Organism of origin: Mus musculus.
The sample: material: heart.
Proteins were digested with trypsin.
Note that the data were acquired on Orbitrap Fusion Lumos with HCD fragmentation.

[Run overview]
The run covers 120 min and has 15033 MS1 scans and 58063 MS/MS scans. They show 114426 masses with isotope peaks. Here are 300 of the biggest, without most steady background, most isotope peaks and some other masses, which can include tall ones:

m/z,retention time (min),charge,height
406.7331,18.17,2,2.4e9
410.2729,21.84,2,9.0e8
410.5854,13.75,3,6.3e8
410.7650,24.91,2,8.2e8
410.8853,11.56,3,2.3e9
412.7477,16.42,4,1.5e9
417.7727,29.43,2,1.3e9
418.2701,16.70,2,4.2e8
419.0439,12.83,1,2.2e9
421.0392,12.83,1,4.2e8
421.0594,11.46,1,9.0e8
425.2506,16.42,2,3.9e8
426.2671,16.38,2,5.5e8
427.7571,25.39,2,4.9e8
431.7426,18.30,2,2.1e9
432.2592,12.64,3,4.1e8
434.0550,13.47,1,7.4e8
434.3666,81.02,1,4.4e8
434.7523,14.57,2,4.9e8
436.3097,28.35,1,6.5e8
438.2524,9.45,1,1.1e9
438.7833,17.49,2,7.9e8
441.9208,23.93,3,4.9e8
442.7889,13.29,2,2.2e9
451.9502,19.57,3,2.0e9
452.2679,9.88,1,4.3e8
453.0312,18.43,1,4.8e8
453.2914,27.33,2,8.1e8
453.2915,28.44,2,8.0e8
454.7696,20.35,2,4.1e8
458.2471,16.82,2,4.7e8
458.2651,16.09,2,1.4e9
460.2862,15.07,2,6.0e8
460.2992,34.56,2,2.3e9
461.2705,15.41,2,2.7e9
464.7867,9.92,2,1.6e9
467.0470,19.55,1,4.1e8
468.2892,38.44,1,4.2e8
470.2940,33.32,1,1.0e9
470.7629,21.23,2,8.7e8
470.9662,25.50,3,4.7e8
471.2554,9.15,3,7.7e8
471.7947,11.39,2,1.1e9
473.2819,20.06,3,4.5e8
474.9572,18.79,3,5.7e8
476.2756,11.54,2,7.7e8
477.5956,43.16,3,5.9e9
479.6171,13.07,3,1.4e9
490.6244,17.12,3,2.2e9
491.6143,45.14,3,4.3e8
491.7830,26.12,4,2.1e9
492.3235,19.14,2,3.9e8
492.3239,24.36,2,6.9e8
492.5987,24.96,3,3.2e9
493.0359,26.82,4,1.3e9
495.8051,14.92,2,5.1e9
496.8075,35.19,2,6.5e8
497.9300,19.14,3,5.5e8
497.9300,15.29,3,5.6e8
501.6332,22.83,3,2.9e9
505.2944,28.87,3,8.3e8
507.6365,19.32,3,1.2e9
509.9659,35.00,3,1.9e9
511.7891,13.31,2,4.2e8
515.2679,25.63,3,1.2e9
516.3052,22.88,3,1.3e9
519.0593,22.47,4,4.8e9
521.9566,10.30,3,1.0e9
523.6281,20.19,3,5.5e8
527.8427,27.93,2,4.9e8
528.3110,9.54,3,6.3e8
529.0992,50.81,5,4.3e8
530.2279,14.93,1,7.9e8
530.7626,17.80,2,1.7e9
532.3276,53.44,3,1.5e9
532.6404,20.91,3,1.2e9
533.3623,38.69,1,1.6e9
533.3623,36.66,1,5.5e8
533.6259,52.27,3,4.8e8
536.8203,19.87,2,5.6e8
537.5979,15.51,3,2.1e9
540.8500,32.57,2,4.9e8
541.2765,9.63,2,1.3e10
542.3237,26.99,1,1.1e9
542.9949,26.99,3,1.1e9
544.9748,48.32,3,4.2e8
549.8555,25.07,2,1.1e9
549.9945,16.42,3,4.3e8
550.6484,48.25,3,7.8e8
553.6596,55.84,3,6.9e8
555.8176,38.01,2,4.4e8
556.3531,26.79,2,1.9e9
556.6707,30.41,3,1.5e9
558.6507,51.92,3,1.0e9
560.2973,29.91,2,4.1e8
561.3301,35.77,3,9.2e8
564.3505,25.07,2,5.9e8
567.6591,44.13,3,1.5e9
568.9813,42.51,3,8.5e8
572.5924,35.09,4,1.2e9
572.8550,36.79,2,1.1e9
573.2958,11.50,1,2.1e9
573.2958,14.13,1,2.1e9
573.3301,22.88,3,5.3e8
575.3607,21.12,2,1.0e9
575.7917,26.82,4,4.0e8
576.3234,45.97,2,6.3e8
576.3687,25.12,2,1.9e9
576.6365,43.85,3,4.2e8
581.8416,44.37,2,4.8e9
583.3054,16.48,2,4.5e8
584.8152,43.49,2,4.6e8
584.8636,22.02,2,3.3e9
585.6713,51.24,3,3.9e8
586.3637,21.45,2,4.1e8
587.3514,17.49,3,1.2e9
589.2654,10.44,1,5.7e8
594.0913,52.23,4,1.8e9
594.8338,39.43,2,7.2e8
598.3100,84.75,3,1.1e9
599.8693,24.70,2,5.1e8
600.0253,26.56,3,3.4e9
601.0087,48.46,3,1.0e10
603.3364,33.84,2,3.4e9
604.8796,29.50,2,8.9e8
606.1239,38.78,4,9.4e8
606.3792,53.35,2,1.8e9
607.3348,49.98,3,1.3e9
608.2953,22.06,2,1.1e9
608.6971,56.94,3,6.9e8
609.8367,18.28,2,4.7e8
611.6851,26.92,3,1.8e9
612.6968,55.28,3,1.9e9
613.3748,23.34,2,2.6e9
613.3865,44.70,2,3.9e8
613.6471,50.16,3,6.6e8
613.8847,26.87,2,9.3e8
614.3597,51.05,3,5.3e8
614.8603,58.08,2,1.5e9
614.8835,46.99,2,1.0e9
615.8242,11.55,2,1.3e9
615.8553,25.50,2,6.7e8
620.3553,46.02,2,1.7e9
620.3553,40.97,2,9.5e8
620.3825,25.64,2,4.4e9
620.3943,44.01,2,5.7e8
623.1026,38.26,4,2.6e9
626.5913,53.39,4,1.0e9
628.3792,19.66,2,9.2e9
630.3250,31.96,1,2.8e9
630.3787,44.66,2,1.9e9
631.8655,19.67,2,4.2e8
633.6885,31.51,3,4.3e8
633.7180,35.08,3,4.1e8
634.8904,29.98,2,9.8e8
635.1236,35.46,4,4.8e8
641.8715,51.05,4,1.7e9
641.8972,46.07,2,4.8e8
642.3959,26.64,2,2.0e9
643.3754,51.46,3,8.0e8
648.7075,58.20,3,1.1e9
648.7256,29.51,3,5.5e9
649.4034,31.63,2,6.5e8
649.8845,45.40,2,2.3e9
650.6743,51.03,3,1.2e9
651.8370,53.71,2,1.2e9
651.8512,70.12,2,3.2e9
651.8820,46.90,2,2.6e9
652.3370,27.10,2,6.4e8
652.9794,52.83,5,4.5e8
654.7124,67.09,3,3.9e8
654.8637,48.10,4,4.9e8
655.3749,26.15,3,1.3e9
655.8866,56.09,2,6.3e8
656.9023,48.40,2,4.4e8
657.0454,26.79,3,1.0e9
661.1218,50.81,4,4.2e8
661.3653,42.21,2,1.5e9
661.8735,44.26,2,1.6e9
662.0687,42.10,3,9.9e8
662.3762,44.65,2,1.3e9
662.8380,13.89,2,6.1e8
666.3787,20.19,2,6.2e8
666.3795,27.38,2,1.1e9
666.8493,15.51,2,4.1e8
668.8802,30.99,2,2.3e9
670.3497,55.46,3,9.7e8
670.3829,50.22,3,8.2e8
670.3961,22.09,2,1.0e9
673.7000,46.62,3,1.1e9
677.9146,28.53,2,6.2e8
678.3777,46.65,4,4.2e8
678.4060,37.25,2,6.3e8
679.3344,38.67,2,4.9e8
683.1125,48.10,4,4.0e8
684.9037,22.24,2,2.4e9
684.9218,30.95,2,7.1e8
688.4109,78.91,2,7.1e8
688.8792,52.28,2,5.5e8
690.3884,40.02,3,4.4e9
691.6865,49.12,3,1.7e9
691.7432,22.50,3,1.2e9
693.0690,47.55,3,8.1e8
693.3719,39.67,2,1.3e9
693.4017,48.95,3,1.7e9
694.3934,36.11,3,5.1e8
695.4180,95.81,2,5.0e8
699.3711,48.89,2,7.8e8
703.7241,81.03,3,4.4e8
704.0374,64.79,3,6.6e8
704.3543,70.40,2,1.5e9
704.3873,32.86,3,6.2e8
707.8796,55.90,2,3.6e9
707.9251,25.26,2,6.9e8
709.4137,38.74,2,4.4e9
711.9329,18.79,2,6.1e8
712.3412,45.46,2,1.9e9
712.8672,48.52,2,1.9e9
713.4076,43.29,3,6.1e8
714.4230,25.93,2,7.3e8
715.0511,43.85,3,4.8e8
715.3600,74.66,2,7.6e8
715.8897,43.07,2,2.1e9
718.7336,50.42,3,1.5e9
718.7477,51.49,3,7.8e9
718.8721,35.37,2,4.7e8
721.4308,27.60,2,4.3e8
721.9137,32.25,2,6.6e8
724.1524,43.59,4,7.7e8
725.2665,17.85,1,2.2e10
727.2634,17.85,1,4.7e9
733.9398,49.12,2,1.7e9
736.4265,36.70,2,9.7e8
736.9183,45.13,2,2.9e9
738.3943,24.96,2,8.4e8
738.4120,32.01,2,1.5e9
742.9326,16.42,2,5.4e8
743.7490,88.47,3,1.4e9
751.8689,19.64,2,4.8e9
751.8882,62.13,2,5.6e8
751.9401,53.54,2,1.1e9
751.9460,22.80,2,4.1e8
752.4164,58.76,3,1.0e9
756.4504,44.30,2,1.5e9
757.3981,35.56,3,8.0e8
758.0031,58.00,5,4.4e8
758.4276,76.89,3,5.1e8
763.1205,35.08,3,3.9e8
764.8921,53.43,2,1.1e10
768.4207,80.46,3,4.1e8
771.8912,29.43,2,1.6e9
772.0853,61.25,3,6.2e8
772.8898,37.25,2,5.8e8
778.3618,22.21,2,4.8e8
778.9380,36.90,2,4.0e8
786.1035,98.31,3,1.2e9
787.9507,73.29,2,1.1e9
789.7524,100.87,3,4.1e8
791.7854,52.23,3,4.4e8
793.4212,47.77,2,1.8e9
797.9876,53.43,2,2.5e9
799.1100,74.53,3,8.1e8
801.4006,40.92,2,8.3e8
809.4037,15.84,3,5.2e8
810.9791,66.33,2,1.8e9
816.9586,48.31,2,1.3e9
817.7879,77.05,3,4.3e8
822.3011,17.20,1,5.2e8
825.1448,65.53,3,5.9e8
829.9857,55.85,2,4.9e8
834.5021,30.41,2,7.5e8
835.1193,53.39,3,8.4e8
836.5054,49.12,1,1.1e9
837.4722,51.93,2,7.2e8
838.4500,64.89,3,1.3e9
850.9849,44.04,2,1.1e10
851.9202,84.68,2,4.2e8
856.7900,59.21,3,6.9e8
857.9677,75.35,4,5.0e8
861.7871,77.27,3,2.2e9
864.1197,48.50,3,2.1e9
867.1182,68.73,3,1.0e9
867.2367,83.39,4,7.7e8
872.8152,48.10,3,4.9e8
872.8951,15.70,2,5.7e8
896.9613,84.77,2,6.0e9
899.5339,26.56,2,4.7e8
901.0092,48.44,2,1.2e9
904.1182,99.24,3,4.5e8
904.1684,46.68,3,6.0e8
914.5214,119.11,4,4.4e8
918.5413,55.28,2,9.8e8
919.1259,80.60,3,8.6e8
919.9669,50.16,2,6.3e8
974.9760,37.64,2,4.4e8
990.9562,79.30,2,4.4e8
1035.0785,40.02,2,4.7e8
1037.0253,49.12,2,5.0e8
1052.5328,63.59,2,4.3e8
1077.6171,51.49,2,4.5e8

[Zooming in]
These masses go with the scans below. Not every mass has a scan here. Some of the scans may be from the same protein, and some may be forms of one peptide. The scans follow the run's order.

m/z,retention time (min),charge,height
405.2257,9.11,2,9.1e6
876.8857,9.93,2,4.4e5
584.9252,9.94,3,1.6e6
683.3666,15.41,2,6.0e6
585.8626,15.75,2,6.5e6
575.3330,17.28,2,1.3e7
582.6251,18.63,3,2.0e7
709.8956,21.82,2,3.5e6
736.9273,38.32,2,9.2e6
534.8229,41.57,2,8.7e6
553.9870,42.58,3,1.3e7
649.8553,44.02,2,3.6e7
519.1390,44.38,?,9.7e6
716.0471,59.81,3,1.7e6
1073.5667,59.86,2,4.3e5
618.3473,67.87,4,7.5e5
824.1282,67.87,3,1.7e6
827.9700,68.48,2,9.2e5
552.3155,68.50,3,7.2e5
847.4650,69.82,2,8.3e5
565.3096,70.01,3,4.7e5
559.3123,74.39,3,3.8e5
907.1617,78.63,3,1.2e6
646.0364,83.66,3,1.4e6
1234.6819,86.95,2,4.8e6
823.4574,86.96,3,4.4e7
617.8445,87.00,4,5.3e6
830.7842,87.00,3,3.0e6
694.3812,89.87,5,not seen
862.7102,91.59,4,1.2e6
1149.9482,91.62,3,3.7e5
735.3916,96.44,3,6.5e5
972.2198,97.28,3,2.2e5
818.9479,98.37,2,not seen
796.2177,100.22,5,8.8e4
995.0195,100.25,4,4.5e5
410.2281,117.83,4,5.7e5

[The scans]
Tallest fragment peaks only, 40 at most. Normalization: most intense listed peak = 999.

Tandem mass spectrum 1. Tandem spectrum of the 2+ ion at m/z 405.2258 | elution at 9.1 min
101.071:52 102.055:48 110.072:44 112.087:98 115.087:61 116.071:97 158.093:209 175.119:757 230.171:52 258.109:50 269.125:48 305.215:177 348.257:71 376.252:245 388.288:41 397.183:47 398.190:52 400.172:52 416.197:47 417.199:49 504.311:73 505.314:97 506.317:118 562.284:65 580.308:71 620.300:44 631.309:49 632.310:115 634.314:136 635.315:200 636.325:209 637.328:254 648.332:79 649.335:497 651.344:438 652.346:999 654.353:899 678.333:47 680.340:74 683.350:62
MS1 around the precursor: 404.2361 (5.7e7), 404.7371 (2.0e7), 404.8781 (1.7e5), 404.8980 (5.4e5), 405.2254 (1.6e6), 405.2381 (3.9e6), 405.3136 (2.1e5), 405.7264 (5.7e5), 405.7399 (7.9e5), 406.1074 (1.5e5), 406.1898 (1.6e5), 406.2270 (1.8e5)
Fragment assignments: -
Proposed sequence: no confident match

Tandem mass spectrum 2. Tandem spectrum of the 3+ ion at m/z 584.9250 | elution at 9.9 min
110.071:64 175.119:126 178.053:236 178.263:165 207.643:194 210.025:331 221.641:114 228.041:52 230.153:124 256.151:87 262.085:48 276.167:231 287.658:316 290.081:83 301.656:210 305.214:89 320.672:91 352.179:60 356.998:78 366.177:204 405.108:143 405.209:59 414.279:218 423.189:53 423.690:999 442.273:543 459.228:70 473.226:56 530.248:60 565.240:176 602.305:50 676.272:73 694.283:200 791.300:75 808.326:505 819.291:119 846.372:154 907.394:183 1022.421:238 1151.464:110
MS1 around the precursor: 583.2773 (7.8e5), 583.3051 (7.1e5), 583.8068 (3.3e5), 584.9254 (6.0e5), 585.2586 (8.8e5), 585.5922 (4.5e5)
Fragment assignments:
imm(H)	110.071
y1	175.119
b1(2+)	221.641
internal C(+57.02)E-28	262.085
y2	276.167
internal C(+57.02)E	290.081
b2(2+)	301.656
intact tag	305.214
b3(2+)	366.177
internal C(+57.02)ED	405.108
y3	405.209
a1	414.279
b4(2+)	423.690
b1	442.273
b5(2+)	473.226
b6(2+)	530.248
y4	565.240
b2	602.305
y5-18	676.272
y5	694.283
y6-17	791.300
y6	808.326
b4	846.372
y7	907.394
y8	1022.421
y9	1151.464
Proposed sequence: (+304.21)-HC(+57.02)EDVNEC(+57.02)ETR
Probability: 99%
Protein: Fibulin-2 (Fbln2, P37889)

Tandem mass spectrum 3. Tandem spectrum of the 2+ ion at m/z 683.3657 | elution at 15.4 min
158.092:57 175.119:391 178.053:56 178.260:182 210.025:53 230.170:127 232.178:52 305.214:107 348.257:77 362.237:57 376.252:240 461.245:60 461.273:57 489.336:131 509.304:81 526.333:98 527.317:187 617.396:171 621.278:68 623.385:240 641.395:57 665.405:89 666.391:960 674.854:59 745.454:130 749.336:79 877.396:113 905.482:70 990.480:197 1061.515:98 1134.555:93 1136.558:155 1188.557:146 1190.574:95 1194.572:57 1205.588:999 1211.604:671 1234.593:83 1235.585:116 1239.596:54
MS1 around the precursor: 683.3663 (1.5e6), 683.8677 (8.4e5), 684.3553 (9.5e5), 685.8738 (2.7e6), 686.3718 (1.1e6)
Fragment assignments:
y1-17	158.092
y1	175.119
intact tag	305.214
a1	348.257
b1	376.252
y4	461.245
b2	489.336
b3	617.396
y5	621.278
parent-17(2+)	674.854
b4	745.454
y6	749.336
y7	877.396
b5	905.482
y8	990.480
Proposed sequence: (+304.21)-ALQQC(+57.02)SQAR
Probability: 99%
Protein: Coiled-coil domain-containing protein 141 (Ccdc141, E9Q8Q6)

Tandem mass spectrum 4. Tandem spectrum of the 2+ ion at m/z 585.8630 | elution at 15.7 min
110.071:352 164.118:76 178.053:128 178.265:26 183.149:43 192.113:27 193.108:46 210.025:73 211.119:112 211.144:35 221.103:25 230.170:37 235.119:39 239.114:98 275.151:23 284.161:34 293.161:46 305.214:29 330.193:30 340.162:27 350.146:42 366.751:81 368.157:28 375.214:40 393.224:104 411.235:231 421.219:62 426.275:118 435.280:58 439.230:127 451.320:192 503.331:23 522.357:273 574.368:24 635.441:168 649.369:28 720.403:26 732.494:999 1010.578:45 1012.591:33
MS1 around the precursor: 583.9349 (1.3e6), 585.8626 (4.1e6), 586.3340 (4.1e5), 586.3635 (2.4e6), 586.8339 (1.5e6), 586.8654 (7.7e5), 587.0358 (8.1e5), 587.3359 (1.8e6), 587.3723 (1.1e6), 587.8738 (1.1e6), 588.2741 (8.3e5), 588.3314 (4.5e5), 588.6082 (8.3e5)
Fragment assignments:
imm(H)	110.071
internal PL-28	183.149
internal TH-28	211.119
internal PL	211.144
internal TH-18	221.103
internal HP	235.119
internal TH	239.114
b3-18	284.161
intact tag	305.214
internal TTH	340.162
y4(2+)	366.751
a4	411.235
b4-18	421.219
y5(2+)	435.280
b4	439.230
y1	451.320
y2	522.357
y3	635.441
b6	649.369
b7	720.403
y4	732.494
Proposed sequence: VTTHPLAK(+304.21)
Probability: 99%
Protein: Parkinson disease protein 7 homolog (Park7, Q99LX0)

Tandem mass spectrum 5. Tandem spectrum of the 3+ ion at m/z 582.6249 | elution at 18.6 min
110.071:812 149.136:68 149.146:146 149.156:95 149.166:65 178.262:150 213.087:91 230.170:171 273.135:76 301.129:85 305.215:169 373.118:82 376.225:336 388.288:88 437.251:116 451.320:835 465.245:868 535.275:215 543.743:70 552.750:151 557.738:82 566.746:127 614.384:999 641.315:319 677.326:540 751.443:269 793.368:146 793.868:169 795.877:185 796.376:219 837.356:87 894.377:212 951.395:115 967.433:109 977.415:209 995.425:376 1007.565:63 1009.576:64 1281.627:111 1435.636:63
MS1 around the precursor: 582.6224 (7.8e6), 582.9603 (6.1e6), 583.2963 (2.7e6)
Fragment assignments: -
Proposed sequence: no confident match

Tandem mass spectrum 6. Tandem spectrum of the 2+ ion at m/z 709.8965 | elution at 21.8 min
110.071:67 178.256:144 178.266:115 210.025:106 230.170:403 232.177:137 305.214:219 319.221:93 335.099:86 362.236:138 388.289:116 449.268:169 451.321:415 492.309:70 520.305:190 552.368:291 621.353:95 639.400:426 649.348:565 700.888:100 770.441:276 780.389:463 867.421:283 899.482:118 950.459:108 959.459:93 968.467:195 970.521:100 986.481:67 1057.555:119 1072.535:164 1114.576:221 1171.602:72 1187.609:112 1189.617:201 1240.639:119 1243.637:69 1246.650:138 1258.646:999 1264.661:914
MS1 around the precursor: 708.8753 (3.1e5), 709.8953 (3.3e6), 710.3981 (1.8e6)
Fragment assignments:
intact tag	305.214
b1	362.236
b2	449.268
y1	451.321
a3	492.309
b3	520.305
y2	552.368
a4	621.353
y3	639.400
b4	649.348
parent-18(2+)	700.888
y4	770.441
b5	780.389
b6	867.421
y5	899.482
b7-18	950.459
b7	968.467
y6	970.521
y7	1057.555
Proposed sequence: (+304.21)-GSAEMSTK(+304.21)
Probability: 99%
Protein: Coiled-coil domain-containing protein 141 (Ccdc141, E9Q8Q6)

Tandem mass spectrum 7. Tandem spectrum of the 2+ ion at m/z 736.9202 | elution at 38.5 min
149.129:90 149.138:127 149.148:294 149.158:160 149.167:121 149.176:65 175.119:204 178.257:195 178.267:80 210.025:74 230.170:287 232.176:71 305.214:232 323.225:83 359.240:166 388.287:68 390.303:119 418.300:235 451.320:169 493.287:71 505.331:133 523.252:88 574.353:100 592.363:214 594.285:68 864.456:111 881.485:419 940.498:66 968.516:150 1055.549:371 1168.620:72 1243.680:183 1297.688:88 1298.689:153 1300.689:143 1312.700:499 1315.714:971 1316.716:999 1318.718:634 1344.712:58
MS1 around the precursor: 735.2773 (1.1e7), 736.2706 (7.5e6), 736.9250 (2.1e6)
Fragment assignments:
y1	175.119
intact tag	305.214
y3	359.240
a1	390.303
b1	418.300
b2	505.331
internal PPQAE	523.252
b3-18	574.353
b3	592.363
internal PPQAEA	594.285
y8-17	864.456
y8	881.485
y9	968.516
y10	1055.549
b9-17	1168.620
Proposed sequence: (+304.21)-LSSPPQAEAIR
Probability: 90%
Protein: N-lysine methyltransferase SMYD2 (Smyd2, Q8R5A0)

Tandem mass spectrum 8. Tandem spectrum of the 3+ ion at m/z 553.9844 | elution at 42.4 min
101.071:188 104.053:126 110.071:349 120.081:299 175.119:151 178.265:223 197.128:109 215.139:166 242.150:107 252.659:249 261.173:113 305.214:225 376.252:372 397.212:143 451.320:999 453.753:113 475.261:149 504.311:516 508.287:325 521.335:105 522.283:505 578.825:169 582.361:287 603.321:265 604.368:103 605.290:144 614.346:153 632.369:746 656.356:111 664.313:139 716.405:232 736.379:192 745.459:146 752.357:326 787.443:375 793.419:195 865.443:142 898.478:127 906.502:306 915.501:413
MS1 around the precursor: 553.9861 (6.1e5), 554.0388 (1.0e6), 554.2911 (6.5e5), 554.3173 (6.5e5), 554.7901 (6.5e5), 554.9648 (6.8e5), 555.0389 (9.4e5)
Fragment assignments:
imm(Q)	101.071
y1	175.119
intact tag	305.214
b1	376.252
y4	475.261
b2	504.311
y10(2+)	578.825
y5	603.321
b3	632.369
y6	716.405
b4	745.459
y7	787.443
y8-17	898.478
y8	915.501
Proposed sequence: (+304.21)-AQQIQALQSNVR
Probability: 90%
Protein: Fibrinogen alpha chain (Fga, E9PV24)

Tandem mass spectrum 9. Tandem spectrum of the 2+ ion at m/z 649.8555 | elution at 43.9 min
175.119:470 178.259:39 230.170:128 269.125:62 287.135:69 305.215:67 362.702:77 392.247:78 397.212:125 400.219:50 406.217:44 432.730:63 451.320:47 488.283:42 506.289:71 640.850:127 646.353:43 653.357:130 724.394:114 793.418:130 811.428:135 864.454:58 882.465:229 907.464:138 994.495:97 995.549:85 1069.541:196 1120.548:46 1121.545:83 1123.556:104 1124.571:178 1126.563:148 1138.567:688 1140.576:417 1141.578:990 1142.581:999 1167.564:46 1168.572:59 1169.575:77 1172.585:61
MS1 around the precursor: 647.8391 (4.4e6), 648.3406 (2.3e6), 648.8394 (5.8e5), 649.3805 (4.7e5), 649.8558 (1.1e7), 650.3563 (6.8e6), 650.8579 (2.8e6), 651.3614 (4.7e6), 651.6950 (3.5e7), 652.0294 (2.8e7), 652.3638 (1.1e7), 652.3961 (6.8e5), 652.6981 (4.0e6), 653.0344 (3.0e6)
Fragment assignments:
y1	175.119
y2-17	287.135
intact tag	305.215
b1	392.247
y7(2+)	397.212
y3-17	400.219
y4	488.283
b3	506.289
parent-18(2+)	640.850
y6	646.353
b4	653.357
b5	724.394
y7	793.418
b6	811.428
b7-18	864.454
b7	882.465
y9	907.464
b8	995.549
Proposed sequence: (+304.21)-SGGFASALER
Probability: 99%
Protein: Small ribosomal subunit protein bS1m (Mrps28, Q9CY16)

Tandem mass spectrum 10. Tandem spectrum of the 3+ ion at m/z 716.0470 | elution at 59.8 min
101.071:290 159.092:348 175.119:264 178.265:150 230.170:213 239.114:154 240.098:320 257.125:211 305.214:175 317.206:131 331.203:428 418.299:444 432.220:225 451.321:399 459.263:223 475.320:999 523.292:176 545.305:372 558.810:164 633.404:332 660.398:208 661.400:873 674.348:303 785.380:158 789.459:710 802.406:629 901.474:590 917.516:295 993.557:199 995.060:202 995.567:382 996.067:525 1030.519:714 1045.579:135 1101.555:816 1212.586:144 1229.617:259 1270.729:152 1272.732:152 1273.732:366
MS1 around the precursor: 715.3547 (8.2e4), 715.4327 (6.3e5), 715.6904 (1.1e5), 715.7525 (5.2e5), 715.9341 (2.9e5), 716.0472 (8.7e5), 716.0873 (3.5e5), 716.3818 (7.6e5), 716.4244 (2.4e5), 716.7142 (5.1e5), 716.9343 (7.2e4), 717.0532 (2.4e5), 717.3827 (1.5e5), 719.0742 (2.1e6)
Fragment assignments:
imm(Q)	101.071
imm(W)	159.092
y1	175.119
internal QQ	257.125
intact tag	305.214
b1	418.299
y3	432.220
b2	475.320
y4	545.305
a3	633.404
b3	661.400
y5	674.348
y6-17	785.380
b4	789.459
y6	802.406
y7	901.474
b5	917.516
y8	1030.519
b6	1045.579
y9	1101.555
y10-17	1212.586
y10	1229.617
Proposed sequence: (+304.21)-LGWQQQAEVQELQER
Probability: 99%
Protein: Microtubule-associated tumor suppressor candidate 2 homolog (Mtus2, Q3UHD3)

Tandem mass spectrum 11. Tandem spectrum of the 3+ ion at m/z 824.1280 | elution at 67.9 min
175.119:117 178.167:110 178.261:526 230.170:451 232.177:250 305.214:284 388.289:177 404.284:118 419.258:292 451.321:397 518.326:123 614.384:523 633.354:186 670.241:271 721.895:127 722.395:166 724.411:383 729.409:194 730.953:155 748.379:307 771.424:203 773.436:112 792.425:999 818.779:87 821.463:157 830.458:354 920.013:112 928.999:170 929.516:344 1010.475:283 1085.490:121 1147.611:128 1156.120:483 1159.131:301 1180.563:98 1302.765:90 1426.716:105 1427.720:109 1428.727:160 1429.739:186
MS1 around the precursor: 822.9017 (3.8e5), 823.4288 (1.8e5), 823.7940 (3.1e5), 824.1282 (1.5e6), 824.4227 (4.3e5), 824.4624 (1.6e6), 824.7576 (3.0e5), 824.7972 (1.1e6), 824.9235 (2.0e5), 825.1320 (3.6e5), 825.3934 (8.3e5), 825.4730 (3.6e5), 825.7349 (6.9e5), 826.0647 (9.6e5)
Fragment assignments:
intact tag	305.214
b1	419.258
y1	451.321
b2	518.326
y2	614.384
b3	633.354
b7(2+)	721.895
b7(2+)+i	722.395
y3	729.409
y7(2+)	730.953
b4	748.379
b8(2+)	771.424
y4	830.458
b11(2+)	928.999
b6	1010.475
Proposed sequence: (+304.21)-NVDDFDK(+304.21)VVTDYK(+304.21)
Probability: 99%
Protein: Coiled-coil domain-containing protein 141 (Ccdc141, E9Q8Q6)

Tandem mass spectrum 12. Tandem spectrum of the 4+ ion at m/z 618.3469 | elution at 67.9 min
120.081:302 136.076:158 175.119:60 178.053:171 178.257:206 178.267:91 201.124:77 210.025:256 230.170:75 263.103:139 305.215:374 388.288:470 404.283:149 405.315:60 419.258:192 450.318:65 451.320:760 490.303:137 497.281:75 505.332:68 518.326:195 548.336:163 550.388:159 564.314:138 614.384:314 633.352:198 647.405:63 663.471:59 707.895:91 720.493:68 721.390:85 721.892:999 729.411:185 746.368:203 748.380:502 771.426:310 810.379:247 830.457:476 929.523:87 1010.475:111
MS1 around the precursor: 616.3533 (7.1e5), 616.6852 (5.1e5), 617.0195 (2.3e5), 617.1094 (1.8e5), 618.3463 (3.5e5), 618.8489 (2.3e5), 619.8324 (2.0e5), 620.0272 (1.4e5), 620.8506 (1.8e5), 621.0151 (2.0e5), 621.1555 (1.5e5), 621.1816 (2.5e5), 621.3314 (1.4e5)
Same neutral mass as scan 11, at another charge and at about the same time. Shared peaks include that scan's b4, b6, b7(2+), b8(2+), y1, y2, y3 and y4.
Fragment assignments:
imm(F)	120.081
imm(Y)	136.076
internal VT	201.124
internal DF	263.103
intact tag	305.215
b1	419.258
y1	451.320
b2	518.326
internal DK(+304.21)	548.336
y2	614.384
b3	633.352
internal DK(+304.21)V	647.405
b7(2+)	721.892
y3	729.411
b4	748.380
b8(2+)	771.426
y4	830.457
y5	929.523
b6	1010.475
Proposed sequence: (+304.21)-NVDDFDK(+304.21)VVTDYK(+304.21)
Probability: 99%
Protein: Coiled-coil domain-containing protein 141 (Ccdc141, E9Q8Q6)

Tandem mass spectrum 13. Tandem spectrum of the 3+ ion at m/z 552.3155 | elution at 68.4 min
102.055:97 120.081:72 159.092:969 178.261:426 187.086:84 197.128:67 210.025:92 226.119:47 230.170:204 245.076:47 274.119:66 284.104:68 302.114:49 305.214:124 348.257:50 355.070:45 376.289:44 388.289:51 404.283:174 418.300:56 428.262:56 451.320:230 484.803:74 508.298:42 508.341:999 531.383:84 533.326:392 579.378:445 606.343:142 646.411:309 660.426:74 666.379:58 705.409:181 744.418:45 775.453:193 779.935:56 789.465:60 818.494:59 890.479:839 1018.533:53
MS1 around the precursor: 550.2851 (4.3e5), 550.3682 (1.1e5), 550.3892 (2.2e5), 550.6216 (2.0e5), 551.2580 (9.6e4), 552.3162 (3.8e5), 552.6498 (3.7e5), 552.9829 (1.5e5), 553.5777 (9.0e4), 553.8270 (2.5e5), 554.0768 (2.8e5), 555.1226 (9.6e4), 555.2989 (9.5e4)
Fragment assignments:
imm(E)	102.055
imm(W)	159.092
internal ED	245.076
internal DW-28	274.119
internal DW	302.114
intact tag	305.214
a1	376.289
b1	404.283
y1	451.320
y2	508.341
b2	533.326
y3	579.378
b3	646.411
b4	775.453
b5	890.479
Proposed sequence: (+304.21)-VELEDWAGK(+304.21)
Probability: 99%
Protein: Fibrinogen alpha chain (Fga, E9PV24)

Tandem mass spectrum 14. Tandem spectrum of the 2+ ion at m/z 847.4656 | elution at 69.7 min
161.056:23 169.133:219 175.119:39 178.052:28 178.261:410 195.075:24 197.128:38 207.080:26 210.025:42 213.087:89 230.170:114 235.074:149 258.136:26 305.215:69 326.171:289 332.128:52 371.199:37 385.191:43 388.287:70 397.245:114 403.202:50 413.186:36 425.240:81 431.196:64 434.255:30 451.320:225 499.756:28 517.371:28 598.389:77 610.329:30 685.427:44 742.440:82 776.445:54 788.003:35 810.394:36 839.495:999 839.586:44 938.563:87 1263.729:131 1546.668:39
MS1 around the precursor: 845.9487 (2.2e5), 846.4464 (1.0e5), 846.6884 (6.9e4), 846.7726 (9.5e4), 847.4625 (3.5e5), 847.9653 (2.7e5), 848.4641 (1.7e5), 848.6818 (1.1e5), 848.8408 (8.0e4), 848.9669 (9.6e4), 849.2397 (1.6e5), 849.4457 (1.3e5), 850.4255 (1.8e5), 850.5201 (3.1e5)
Fragment assignments:
internal PV-28	169.133
internal PV	197.128
a2	207.080
internal PD	213.087
b2	235.074
intact tag	305.215
internal PDL	326.171
b3	332.128
a4	403.202
b4-18	413.186
internal VPDL	425.240
b4	431.196
y1	451.320
y2	598.389
y3	685.427
y4	742.440
y5	839.495
y6	938.563
y9	1263.729
Proposed sequence: M(+15.99)SPVPDLVPGSFK(+304.21)
Probability: 99%
Protein: Fibrinogen alpha chain (Fga, E9PV24)

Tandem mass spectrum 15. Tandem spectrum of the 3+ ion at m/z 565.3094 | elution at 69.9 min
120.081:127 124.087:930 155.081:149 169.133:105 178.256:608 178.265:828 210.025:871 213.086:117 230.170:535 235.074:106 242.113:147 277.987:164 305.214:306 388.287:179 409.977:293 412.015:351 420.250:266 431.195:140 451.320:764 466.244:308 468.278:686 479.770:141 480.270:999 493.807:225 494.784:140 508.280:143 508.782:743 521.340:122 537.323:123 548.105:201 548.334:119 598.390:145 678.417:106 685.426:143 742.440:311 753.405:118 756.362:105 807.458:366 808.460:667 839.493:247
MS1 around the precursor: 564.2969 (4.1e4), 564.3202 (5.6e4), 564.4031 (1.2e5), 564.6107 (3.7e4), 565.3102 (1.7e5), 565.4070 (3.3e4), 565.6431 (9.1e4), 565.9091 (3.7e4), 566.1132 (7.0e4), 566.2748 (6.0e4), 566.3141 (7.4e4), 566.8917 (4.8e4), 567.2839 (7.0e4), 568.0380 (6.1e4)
Same neutral mass as scan 14, in a different charge state and at about the same time. The peaks in common include that scan's b2, b4, y1, y2, y3, y4 and y5.
Fragment assignments:
imm(F)	120.081
b2	235.074
intact tag	305.214
y5(2+)	420.250
b4	431.195
y1	451.320
y2	598.390
y3	685.426
y4	742.440
b7	756.362
y5	839.493
Proposed sequence: M(+15.99)SPVPDLVPGSFK(+304.21)
Probability: 95%
Protein: Fibrinogen alpha chain (Fga, E9PV24)

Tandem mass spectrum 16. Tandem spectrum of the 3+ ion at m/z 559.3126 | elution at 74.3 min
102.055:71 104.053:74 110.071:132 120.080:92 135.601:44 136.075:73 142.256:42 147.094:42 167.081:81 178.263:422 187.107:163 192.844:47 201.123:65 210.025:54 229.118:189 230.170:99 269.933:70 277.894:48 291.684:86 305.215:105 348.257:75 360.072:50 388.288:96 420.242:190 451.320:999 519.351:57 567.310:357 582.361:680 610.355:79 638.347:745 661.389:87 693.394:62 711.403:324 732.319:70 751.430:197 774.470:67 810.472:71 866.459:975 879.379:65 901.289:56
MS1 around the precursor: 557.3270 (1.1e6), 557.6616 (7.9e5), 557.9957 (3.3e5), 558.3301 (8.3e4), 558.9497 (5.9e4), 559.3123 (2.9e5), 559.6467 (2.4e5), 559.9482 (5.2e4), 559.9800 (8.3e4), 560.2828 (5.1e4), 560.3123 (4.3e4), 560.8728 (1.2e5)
Fragment assignments:
imm(E)	102.055
imm(M)	104.053
imm(F)	120.080
internal LD-28	201.123
internal LD	229.118
y2(2+)	291.684
intact tag	305.215
b1	420.242
y1	451.320
b2	567.310
y2	582.361
a3	610.355
b3	638.347
y3-18	693.394
y3	711.403
b4	751.430
y4	810.472
b5	866.459
Proposed sequence: (+304.21)-DFALDVEMK(+304.21)
Probability: 99%
Protein: Fibulin-2 (Fbln2, P37889)

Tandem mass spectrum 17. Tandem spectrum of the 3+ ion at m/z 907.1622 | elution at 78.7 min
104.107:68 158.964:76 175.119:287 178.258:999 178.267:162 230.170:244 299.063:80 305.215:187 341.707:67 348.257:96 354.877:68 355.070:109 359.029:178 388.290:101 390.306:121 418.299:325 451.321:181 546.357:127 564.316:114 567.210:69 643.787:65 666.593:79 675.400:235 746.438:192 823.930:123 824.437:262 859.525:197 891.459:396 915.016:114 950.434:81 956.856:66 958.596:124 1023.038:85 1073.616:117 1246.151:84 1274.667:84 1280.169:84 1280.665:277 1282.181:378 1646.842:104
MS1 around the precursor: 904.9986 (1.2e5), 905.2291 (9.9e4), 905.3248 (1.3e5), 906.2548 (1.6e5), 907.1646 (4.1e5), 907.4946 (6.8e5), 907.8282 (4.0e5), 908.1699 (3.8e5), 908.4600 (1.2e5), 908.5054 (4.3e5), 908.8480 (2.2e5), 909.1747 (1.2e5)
Fragment assignments:
y1	175.119
intact tag	305.215
a1	390.306
b1	418.299
b2	546.357
y4	564.316
b3	675.400
b4	746.438
y10(2+)	823.930
b5	859.525
y7	891.459
b10(2+)	915.016
b6	958.596
y14(2+)	1023.038
b7	1073.616
y10	1646.842
Proposed sequence: (+304.21)-LQEALVDC(+57.02)YK(+304.21)PTEEFIR
Probability: 99%
Protein: Protein phosphatase 1 regulatory subunit 14C (Ppp1r14c, Q8R4S0)

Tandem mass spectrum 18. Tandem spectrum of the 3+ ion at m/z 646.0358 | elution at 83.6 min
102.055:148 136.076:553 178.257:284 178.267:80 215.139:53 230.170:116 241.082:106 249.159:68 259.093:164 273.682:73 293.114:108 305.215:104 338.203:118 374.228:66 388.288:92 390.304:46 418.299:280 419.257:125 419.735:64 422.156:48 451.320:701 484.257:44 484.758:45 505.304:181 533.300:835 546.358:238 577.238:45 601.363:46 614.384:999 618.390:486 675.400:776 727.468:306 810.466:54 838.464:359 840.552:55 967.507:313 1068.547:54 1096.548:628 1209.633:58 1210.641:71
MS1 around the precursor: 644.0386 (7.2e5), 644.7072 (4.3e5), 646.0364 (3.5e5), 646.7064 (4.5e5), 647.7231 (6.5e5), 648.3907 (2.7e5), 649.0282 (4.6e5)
Fragment assignments:
imm(E)	102.055
imm(Y)	136.076
internal EE-18	241.082
internal EE	259.093
internal EY	293.114
intact tag	305.215
a1	390.304
b1	418.299
internal EYE	422.156
y1	451.320
b2	546.358
y2	614.384
b3	675.400
y3	727.468
a4	810.466
b4	838.464
y4	840.552
b5	967.507
a6	1068.547
b6	1096.548
b7	1209.633
b7+i	1210.641
Proposed sequence: (+304.21)-IQEYEEILYK(+304.21)
Probability: 99%
Protein: Coiled-coil domain-containing protein 141 (Ccdc141, E9Q8Q6)

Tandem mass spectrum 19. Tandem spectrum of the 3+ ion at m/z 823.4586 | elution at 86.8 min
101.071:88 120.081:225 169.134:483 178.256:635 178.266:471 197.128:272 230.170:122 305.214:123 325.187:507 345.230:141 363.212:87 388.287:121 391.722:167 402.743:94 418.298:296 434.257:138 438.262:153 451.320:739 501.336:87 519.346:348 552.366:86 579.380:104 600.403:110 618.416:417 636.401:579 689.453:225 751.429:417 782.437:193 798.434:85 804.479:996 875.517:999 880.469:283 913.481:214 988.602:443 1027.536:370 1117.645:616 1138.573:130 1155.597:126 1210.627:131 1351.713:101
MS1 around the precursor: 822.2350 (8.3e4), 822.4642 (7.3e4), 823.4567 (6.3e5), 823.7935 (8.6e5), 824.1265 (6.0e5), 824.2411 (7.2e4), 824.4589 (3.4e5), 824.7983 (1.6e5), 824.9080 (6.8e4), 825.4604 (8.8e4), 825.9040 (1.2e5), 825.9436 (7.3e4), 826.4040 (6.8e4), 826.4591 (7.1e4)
Fragment assignments:
imm(Q)	101.071
imm(F)	120.081
internal PV-28	169.134
internal PV	197.128
intact tag	305.214
internal PVQ	325.187
b1	418.298
y1	451.320
b2-18	501.336
b2	519.346
y2	579.380
b3-18	600.403
b3	618.416
y3	636.401
b4	689.453
y4	751.429
b5	804.479
b6	875.517
y5	880.469
b7	988.602
y6	1027.536
b8	1117.645
y7-17	1138.573
y7	1155.597
y9	1351.713
Proposed sequence: (+304.21)-LTVADALEPVQFEDGQK(+304.21)
Probability: 99%
Protein: cAMP-dependent protein kinase type I-alpha regulatory subunit (Prkar1a, Q9DBC7)

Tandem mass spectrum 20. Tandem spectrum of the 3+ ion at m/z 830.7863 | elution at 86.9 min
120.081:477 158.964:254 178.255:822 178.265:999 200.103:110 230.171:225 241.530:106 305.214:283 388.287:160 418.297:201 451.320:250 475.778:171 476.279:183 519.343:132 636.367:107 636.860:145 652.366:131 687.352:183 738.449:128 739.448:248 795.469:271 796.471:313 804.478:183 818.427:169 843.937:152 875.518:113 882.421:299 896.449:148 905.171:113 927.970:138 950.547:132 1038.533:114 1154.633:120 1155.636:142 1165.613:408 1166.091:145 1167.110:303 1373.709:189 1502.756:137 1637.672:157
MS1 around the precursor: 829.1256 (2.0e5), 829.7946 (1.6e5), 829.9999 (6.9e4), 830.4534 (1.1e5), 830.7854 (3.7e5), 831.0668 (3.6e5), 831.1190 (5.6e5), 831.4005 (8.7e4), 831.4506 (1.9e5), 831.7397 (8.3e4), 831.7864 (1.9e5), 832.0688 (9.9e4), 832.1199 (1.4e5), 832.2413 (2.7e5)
Fragment assignments:
imm(F)	120.081
intact tag	305.214
b1	418.297
y1	451.320
b2	519.343
y9(2+)	687.352
b5	804.478
y12(2+)	843.937
b6	875.518
y14-18(2+)	927.970
y9	1373.709
y10	1502.756
Proposed sequence: (+304.21)-LTVADALEPVQFEDGQK(+304.21) with a sodium ion in place of a proton (+21.982 Da); the site is not settled
Probability: 40%
Protein: cAMP-dependent protein kinase type I-alpha regulatory subunit (Prkar1a, Q9DBC7), if the peptide is right

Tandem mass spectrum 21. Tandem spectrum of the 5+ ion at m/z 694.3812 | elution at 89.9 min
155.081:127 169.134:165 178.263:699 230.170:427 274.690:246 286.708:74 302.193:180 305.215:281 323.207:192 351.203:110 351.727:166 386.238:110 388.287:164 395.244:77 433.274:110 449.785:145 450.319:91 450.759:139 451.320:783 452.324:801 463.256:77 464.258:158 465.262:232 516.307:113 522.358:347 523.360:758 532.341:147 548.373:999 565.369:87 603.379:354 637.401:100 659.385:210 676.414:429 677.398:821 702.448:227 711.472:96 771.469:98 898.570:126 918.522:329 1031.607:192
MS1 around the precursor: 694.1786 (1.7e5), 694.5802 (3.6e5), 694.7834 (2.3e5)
Fragment assignments:
y2(2+)	274.690
intact tag	305.215
internal PGPV	351.203
b1	433.274
y6(2+)	449.785
y1	451.320
b2	532.341
y2	548.373
b3	603.379
b4	702.448
b5-18	771.469
y6	898.570
b6	918.522
b7	1031.607
Proposed sequence: (+304.21)-QVAVSELLENVGQVNEQDGGAQPGPVPK(+304.21)
Probability: 90%
Protein: Wolframin (Wfs1, P56695)

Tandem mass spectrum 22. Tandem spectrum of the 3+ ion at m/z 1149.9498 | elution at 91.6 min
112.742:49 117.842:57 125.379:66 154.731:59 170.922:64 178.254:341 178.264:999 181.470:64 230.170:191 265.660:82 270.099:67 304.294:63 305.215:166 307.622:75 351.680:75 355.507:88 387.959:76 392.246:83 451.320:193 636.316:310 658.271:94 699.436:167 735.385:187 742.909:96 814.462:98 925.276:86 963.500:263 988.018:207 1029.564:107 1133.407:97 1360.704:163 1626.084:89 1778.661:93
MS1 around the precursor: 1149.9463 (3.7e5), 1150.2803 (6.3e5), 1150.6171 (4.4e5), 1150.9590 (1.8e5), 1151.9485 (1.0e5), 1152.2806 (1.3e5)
Fragment assignments:
intact tag	305.215
b1	392.246
y1	451.320
b3	636.316
y3	699.436
b4	735.385
y4	814.462
b6	963.500
b12(2+)	988.018
y9	1360.704
Proposed sequence: (+304.21)-SEDVLDYGPFK(+304.21)DIPAYSQDTFK(+304.21)
Probability: 90%
Protein: Dolichyl-diphosphooligosaccharide--protein glycosyltransferase subunit 1 (Rpn1, Q91YQ5)

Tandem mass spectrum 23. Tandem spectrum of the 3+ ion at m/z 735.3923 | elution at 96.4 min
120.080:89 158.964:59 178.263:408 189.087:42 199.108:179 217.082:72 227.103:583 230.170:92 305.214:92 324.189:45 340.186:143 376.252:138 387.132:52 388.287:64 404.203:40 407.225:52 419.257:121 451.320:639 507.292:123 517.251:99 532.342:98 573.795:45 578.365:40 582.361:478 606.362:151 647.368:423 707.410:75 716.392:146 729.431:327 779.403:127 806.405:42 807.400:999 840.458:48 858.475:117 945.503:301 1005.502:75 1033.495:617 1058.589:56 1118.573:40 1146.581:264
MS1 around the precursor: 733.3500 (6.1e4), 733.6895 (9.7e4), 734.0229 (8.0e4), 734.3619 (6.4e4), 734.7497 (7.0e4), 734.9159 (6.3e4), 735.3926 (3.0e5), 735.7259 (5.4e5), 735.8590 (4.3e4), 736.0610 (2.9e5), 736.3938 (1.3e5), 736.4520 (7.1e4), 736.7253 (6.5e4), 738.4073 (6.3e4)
Fragment assignments:
imm(F)	120.080
internal SE-28	189.087
internal PE-28	199.108
internal SE	217.082
internal PE	227.103
intact tag	305.214
internal PEL	340.186
internal C(+57.02)PE	387.132
b1	419.257
y1	451.320
b2	532.342
y2	582.361
b3	647.368
y3	729.431
y10(2+)	779.403
b4	807.400
y4-18	840.458
y4	858.475
y5	945.503
a6	1005.502
b6	1033.495
y6	1058.589
b7	1146.581
Proposed sequence: (+304.21)-NLDC(+57.02)PELISEFMK(+304.21)
Probability: 99%
Protein: Chromobox protein homolog 5 (Cbx5, Q61686)

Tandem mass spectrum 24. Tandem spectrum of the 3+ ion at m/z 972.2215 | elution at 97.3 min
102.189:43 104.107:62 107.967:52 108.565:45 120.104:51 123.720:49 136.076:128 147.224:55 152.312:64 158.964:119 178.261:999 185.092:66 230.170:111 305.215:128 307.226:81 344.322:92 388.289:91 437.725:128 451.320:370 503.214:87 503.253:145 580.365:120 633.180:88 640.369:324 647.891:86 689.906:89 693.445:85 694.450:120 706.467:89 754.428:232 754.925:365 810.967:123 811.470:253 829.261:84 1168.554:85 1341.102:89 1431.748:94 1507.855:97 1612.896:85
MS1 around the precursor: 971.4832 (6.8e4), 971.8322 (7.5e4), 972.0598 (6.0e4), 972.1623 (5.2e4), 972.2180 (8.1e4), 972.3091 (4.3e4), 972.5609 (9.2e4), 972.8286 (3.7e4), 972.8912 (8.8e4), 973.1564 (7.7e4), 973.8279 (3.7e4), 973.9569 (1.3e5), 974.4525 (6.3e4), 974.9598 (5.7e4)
Fragment assignments:
intact tag	305.215
y1	451.320
internal PFEE	503.214
y2	580.365
b7(2+)	640.369
b8(2+)	689.906
y3	693.445
b9(2+)	754.428
b9(2+)+i	754.925
b10(2+)	810.967
b9	1507.855
Proposed sequence: (+304.21)-AGPMK(+304.21)ADVEIPFEEVLEK(+304.21)
Probability: 90%
Protein: Wolframin (Wfs1, P56695)

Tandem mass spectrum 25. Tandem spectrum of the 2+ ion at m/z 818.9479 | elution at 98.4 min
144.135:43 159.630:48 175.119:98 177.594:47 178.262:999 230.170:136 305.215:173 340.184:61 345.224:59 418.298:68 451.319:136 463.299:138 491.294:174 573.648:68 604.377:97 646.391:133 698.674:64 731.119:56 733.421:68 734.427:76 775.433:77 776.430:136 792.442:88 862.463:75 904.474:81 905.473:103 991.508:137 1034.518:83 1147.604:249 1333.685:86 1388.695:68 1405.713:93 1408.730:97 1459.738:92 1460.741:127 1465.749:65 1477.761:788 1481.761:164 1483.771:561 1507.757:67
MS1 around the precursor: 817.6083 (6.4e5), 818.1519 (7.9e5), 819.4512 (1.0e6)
Fragment assignments:
y1	175.119
intact tag	305.215
y3	345.224
a1	463.299
b1	491.294
b2	604.377
y6	646.391
b3	733.421
y7	775.433
b4	862.463
y8	904.474
b5	991.508
Proposed sequence: (+304.21)-WLEEELSTLGR
Probability: 99%
Protein: Coiled-coil domain-containing protein 141 (Ccdc141, E9Q8Q6)

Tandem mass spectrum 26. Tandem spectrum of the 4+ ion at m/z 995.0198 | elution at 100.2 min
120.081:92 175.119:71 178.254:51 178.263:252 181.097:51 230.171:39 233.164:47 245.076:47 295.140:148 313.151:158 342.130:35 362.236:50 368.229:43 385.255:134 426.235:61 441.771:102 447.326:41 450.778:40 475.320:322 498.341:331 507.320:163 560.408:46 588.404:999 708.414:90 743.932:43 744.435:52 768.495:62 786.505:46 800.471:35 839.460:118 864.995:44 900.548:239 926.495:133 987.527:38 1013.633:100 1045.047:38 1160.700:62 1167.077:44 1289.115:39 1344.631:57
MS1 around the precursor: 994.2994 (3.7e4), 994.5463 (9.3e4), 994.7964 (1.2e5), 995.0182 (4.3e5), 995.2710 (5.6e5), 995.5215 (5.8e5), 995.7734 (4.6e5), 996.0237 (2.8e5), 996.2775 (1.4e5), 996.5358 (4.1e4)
Fragment assignments:
imm(F)	120.081
y1	175.119
internal DE	245.076
internal PTN-18	295.140
internal PTN	313.151
internal PED	342.130
b1	362.236
y3-17	368.229
y3	385.255
internal IPTN	426.235
a2	447.326
b2	475.320
y4	498.341
a3	560.408
b3	588.404
y10(2+)	708.414
y11(2+)	743.932
y11(2+)+i	744.435
b5-18	768.495
b5	786.505
y12(2+)	800.471
y7	839.460
y13(2+)	864.995
b6	900.548
y8	926.495
b7	1013.633
b8	1160.700
Proposed sequence: (+304.21)-GIIPTNLFLQDEDEDEDELAGK(+304.21)SPEDLPLR
Probability: 99%
Protein: Wolframin (Wfs1, P56695)

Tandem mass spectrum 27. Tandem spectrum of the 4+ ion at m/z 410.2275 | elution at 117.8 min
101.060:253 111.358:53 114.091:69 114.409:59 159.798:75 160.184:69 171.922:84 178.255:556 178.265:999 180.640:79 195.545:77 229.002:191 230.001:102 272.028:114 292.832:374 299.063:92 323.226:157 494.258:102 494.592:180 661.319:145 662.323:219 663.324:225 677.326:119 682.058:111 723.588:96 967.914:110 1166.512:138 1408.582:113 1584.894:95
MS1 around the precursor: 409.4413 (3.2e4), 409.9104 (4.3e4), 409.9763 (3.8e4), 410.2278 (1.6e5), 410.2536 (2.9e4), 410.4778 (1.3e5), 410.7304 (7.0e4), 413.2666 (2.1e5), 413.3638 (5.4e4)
Fragment assignments: -
Proposed sequence: not identified

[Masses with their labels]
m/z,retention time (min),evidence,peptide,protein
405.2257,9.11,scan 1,unknown,-
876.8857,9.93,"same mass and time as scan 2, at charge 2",(+304.21)-HC(+57.02)EDVNEC(+57.02)ETR,Fbln2
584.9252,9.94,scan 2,(+304.21)-HC(+57.02)EDVNEC(+57.02)ETR,Fbln2
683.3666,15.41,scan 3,(+304.21)-ALQQC(+57.02)SQAR,Ccdc141
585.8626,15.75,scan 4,VTTHPLAK(+304.21),Park7
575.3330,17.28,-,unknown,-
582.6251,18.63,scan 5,unknown,-
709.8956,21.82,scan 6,(+304.21)-GSAEMSTK(+304.21),Ccdc141
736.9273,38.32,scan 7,(+304.21)-LSSPPQAEAIR,Smyd2
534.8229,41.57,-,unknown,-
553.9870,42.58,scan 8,(+304.21)-AQQIQALQSNVR,Fga
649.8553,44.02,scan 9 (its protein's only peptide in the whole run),(+304.21)-SGGFASALER,Mrps28 (rests on one peptide)
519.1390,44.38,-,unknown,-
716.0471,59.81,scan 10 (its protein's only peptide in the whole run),(+304.21)-LGWQQQAEVQELQER,Mtus2 (rests on one peptide)
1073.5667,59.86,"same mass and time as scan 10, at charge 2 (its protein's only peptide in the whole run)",(+304.21)-LGWQQQAEVQELQER,Mtus2 (rests on one peptide)
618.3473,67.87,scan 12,(+304.21)-NVDDFDK(+304.21)VVTDYK(+304.21),Ccdc141
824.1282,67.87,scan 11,(+304.21)-NVDDFDK(+304.21)VVTDYK(+304.21),Ccdc141
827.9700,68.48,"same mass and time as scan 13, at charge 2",(+304.21)-VELEDWAGK(+304.21),Fga
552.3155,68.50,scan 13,(+304.21)-VELEDWAGK(+304.21),Fga
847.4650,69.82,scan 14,M(+15.99)SPVPDLVPGSFK(+304.21),Fga
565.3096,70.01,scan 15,M(+15.99)SPVPDLVPGSFK(+304.21),Fga
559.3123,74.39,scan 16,(+304.21)-DFALDVEMK(+304.21),Fbln2
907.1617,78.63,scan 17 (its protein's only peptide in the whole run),(+304.21)-LQEALVDC(+57.02)YK(+304.21)PTEEFIR,Ppp1r14c (rests on one peptide)
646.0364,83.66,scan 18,(+304.21)-IQEYEEILYK(+304.21),Ccdc141
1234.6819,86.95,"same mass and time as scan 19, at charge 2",(+304.21)-LTVADALEPVQFEDGQK(+304.21),Prkar1a
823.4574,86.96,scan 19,(+304.21)-LTVADALEPVQFEDGQK(+304.21),Prkar1a
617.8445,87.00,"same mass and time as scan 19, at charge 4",(+304.21)-LTVADALEPVQFEDGQK(+304.21),Prkar1a
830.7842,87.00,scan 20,"(+304.21)-LTVADALEPVQFEDGQK(+304.21) and a sodium ion in place of a proton (+21.982 Da), position not fixed by the fragments (only a guess)","Prkar1a, if the peptide is right"
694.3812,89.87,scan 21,(+304.21)-QVAVSELLENVGQVNEQDGGAQPGPVPK(+304.21),Wfs1
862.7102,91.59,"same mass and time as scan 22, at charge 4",(+304.21)-SEDVLDYGPFK(+304.21)DIPAYSQDTFK(+304.21),Rpn1
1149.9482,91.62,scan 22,(+304.21)-SEDVLDYGPFK(+304.21)DIPAYSQDTFK(+304.21),Rpn1
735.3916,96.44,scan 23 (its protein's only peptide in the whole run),(+304.21)-NLDC(+57.02)PELISEFMK(+304.21),Cbx5 (rests on one peptide)
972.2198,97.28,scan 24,(+304.21)-AGPMK(+304.21)ADVEIPFEEVLEK(+304.21),Wfs1
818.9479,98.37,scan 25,(+304.21)-WLEEELSTLGR,Ccdc141
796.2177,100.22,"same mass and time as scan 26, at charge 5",(+304.21)-GIIPTNLFLQDEDEDEDELAGK(+304.21)SPEDLPLR,Wfs1
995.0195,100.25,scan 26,(+304.21)-GIIPTNLFLQDEDEDEDELAGK(+304.21)SPEDLPLR,Wfs1
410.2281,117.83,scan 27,unknown,-

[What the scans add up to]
- Scans 2 and 16: 2 peptides of Fibulin-2 (Fbln2, P37889). These scans cover residues 977-987 and 1190-1198 of its 1221 residues.
- Scans 3, 6, 11, 12, 18 and 25: 5 peptides of Coiled-coil domain-containing protein 141 (Ccdc141, E9Q8Q6). These scans cover residues 542-552, 779-788, 993-1005, 1306-1313 and 1332-1340 of its 1531 residues.
- Scans 8, 13, 14 and 15: 3 peptides of Fibrinogen alpha chain (Fga, E9PV24). These scans cover residues 150-161, 227-239 and 649-657 of its 789 residues.
- Scans 21, 24 and 26: 3 peptides of Wolframin (Wfs1, P56695). These scans cover residues 78-95, 195-222 and 258-287 of its 890 residues.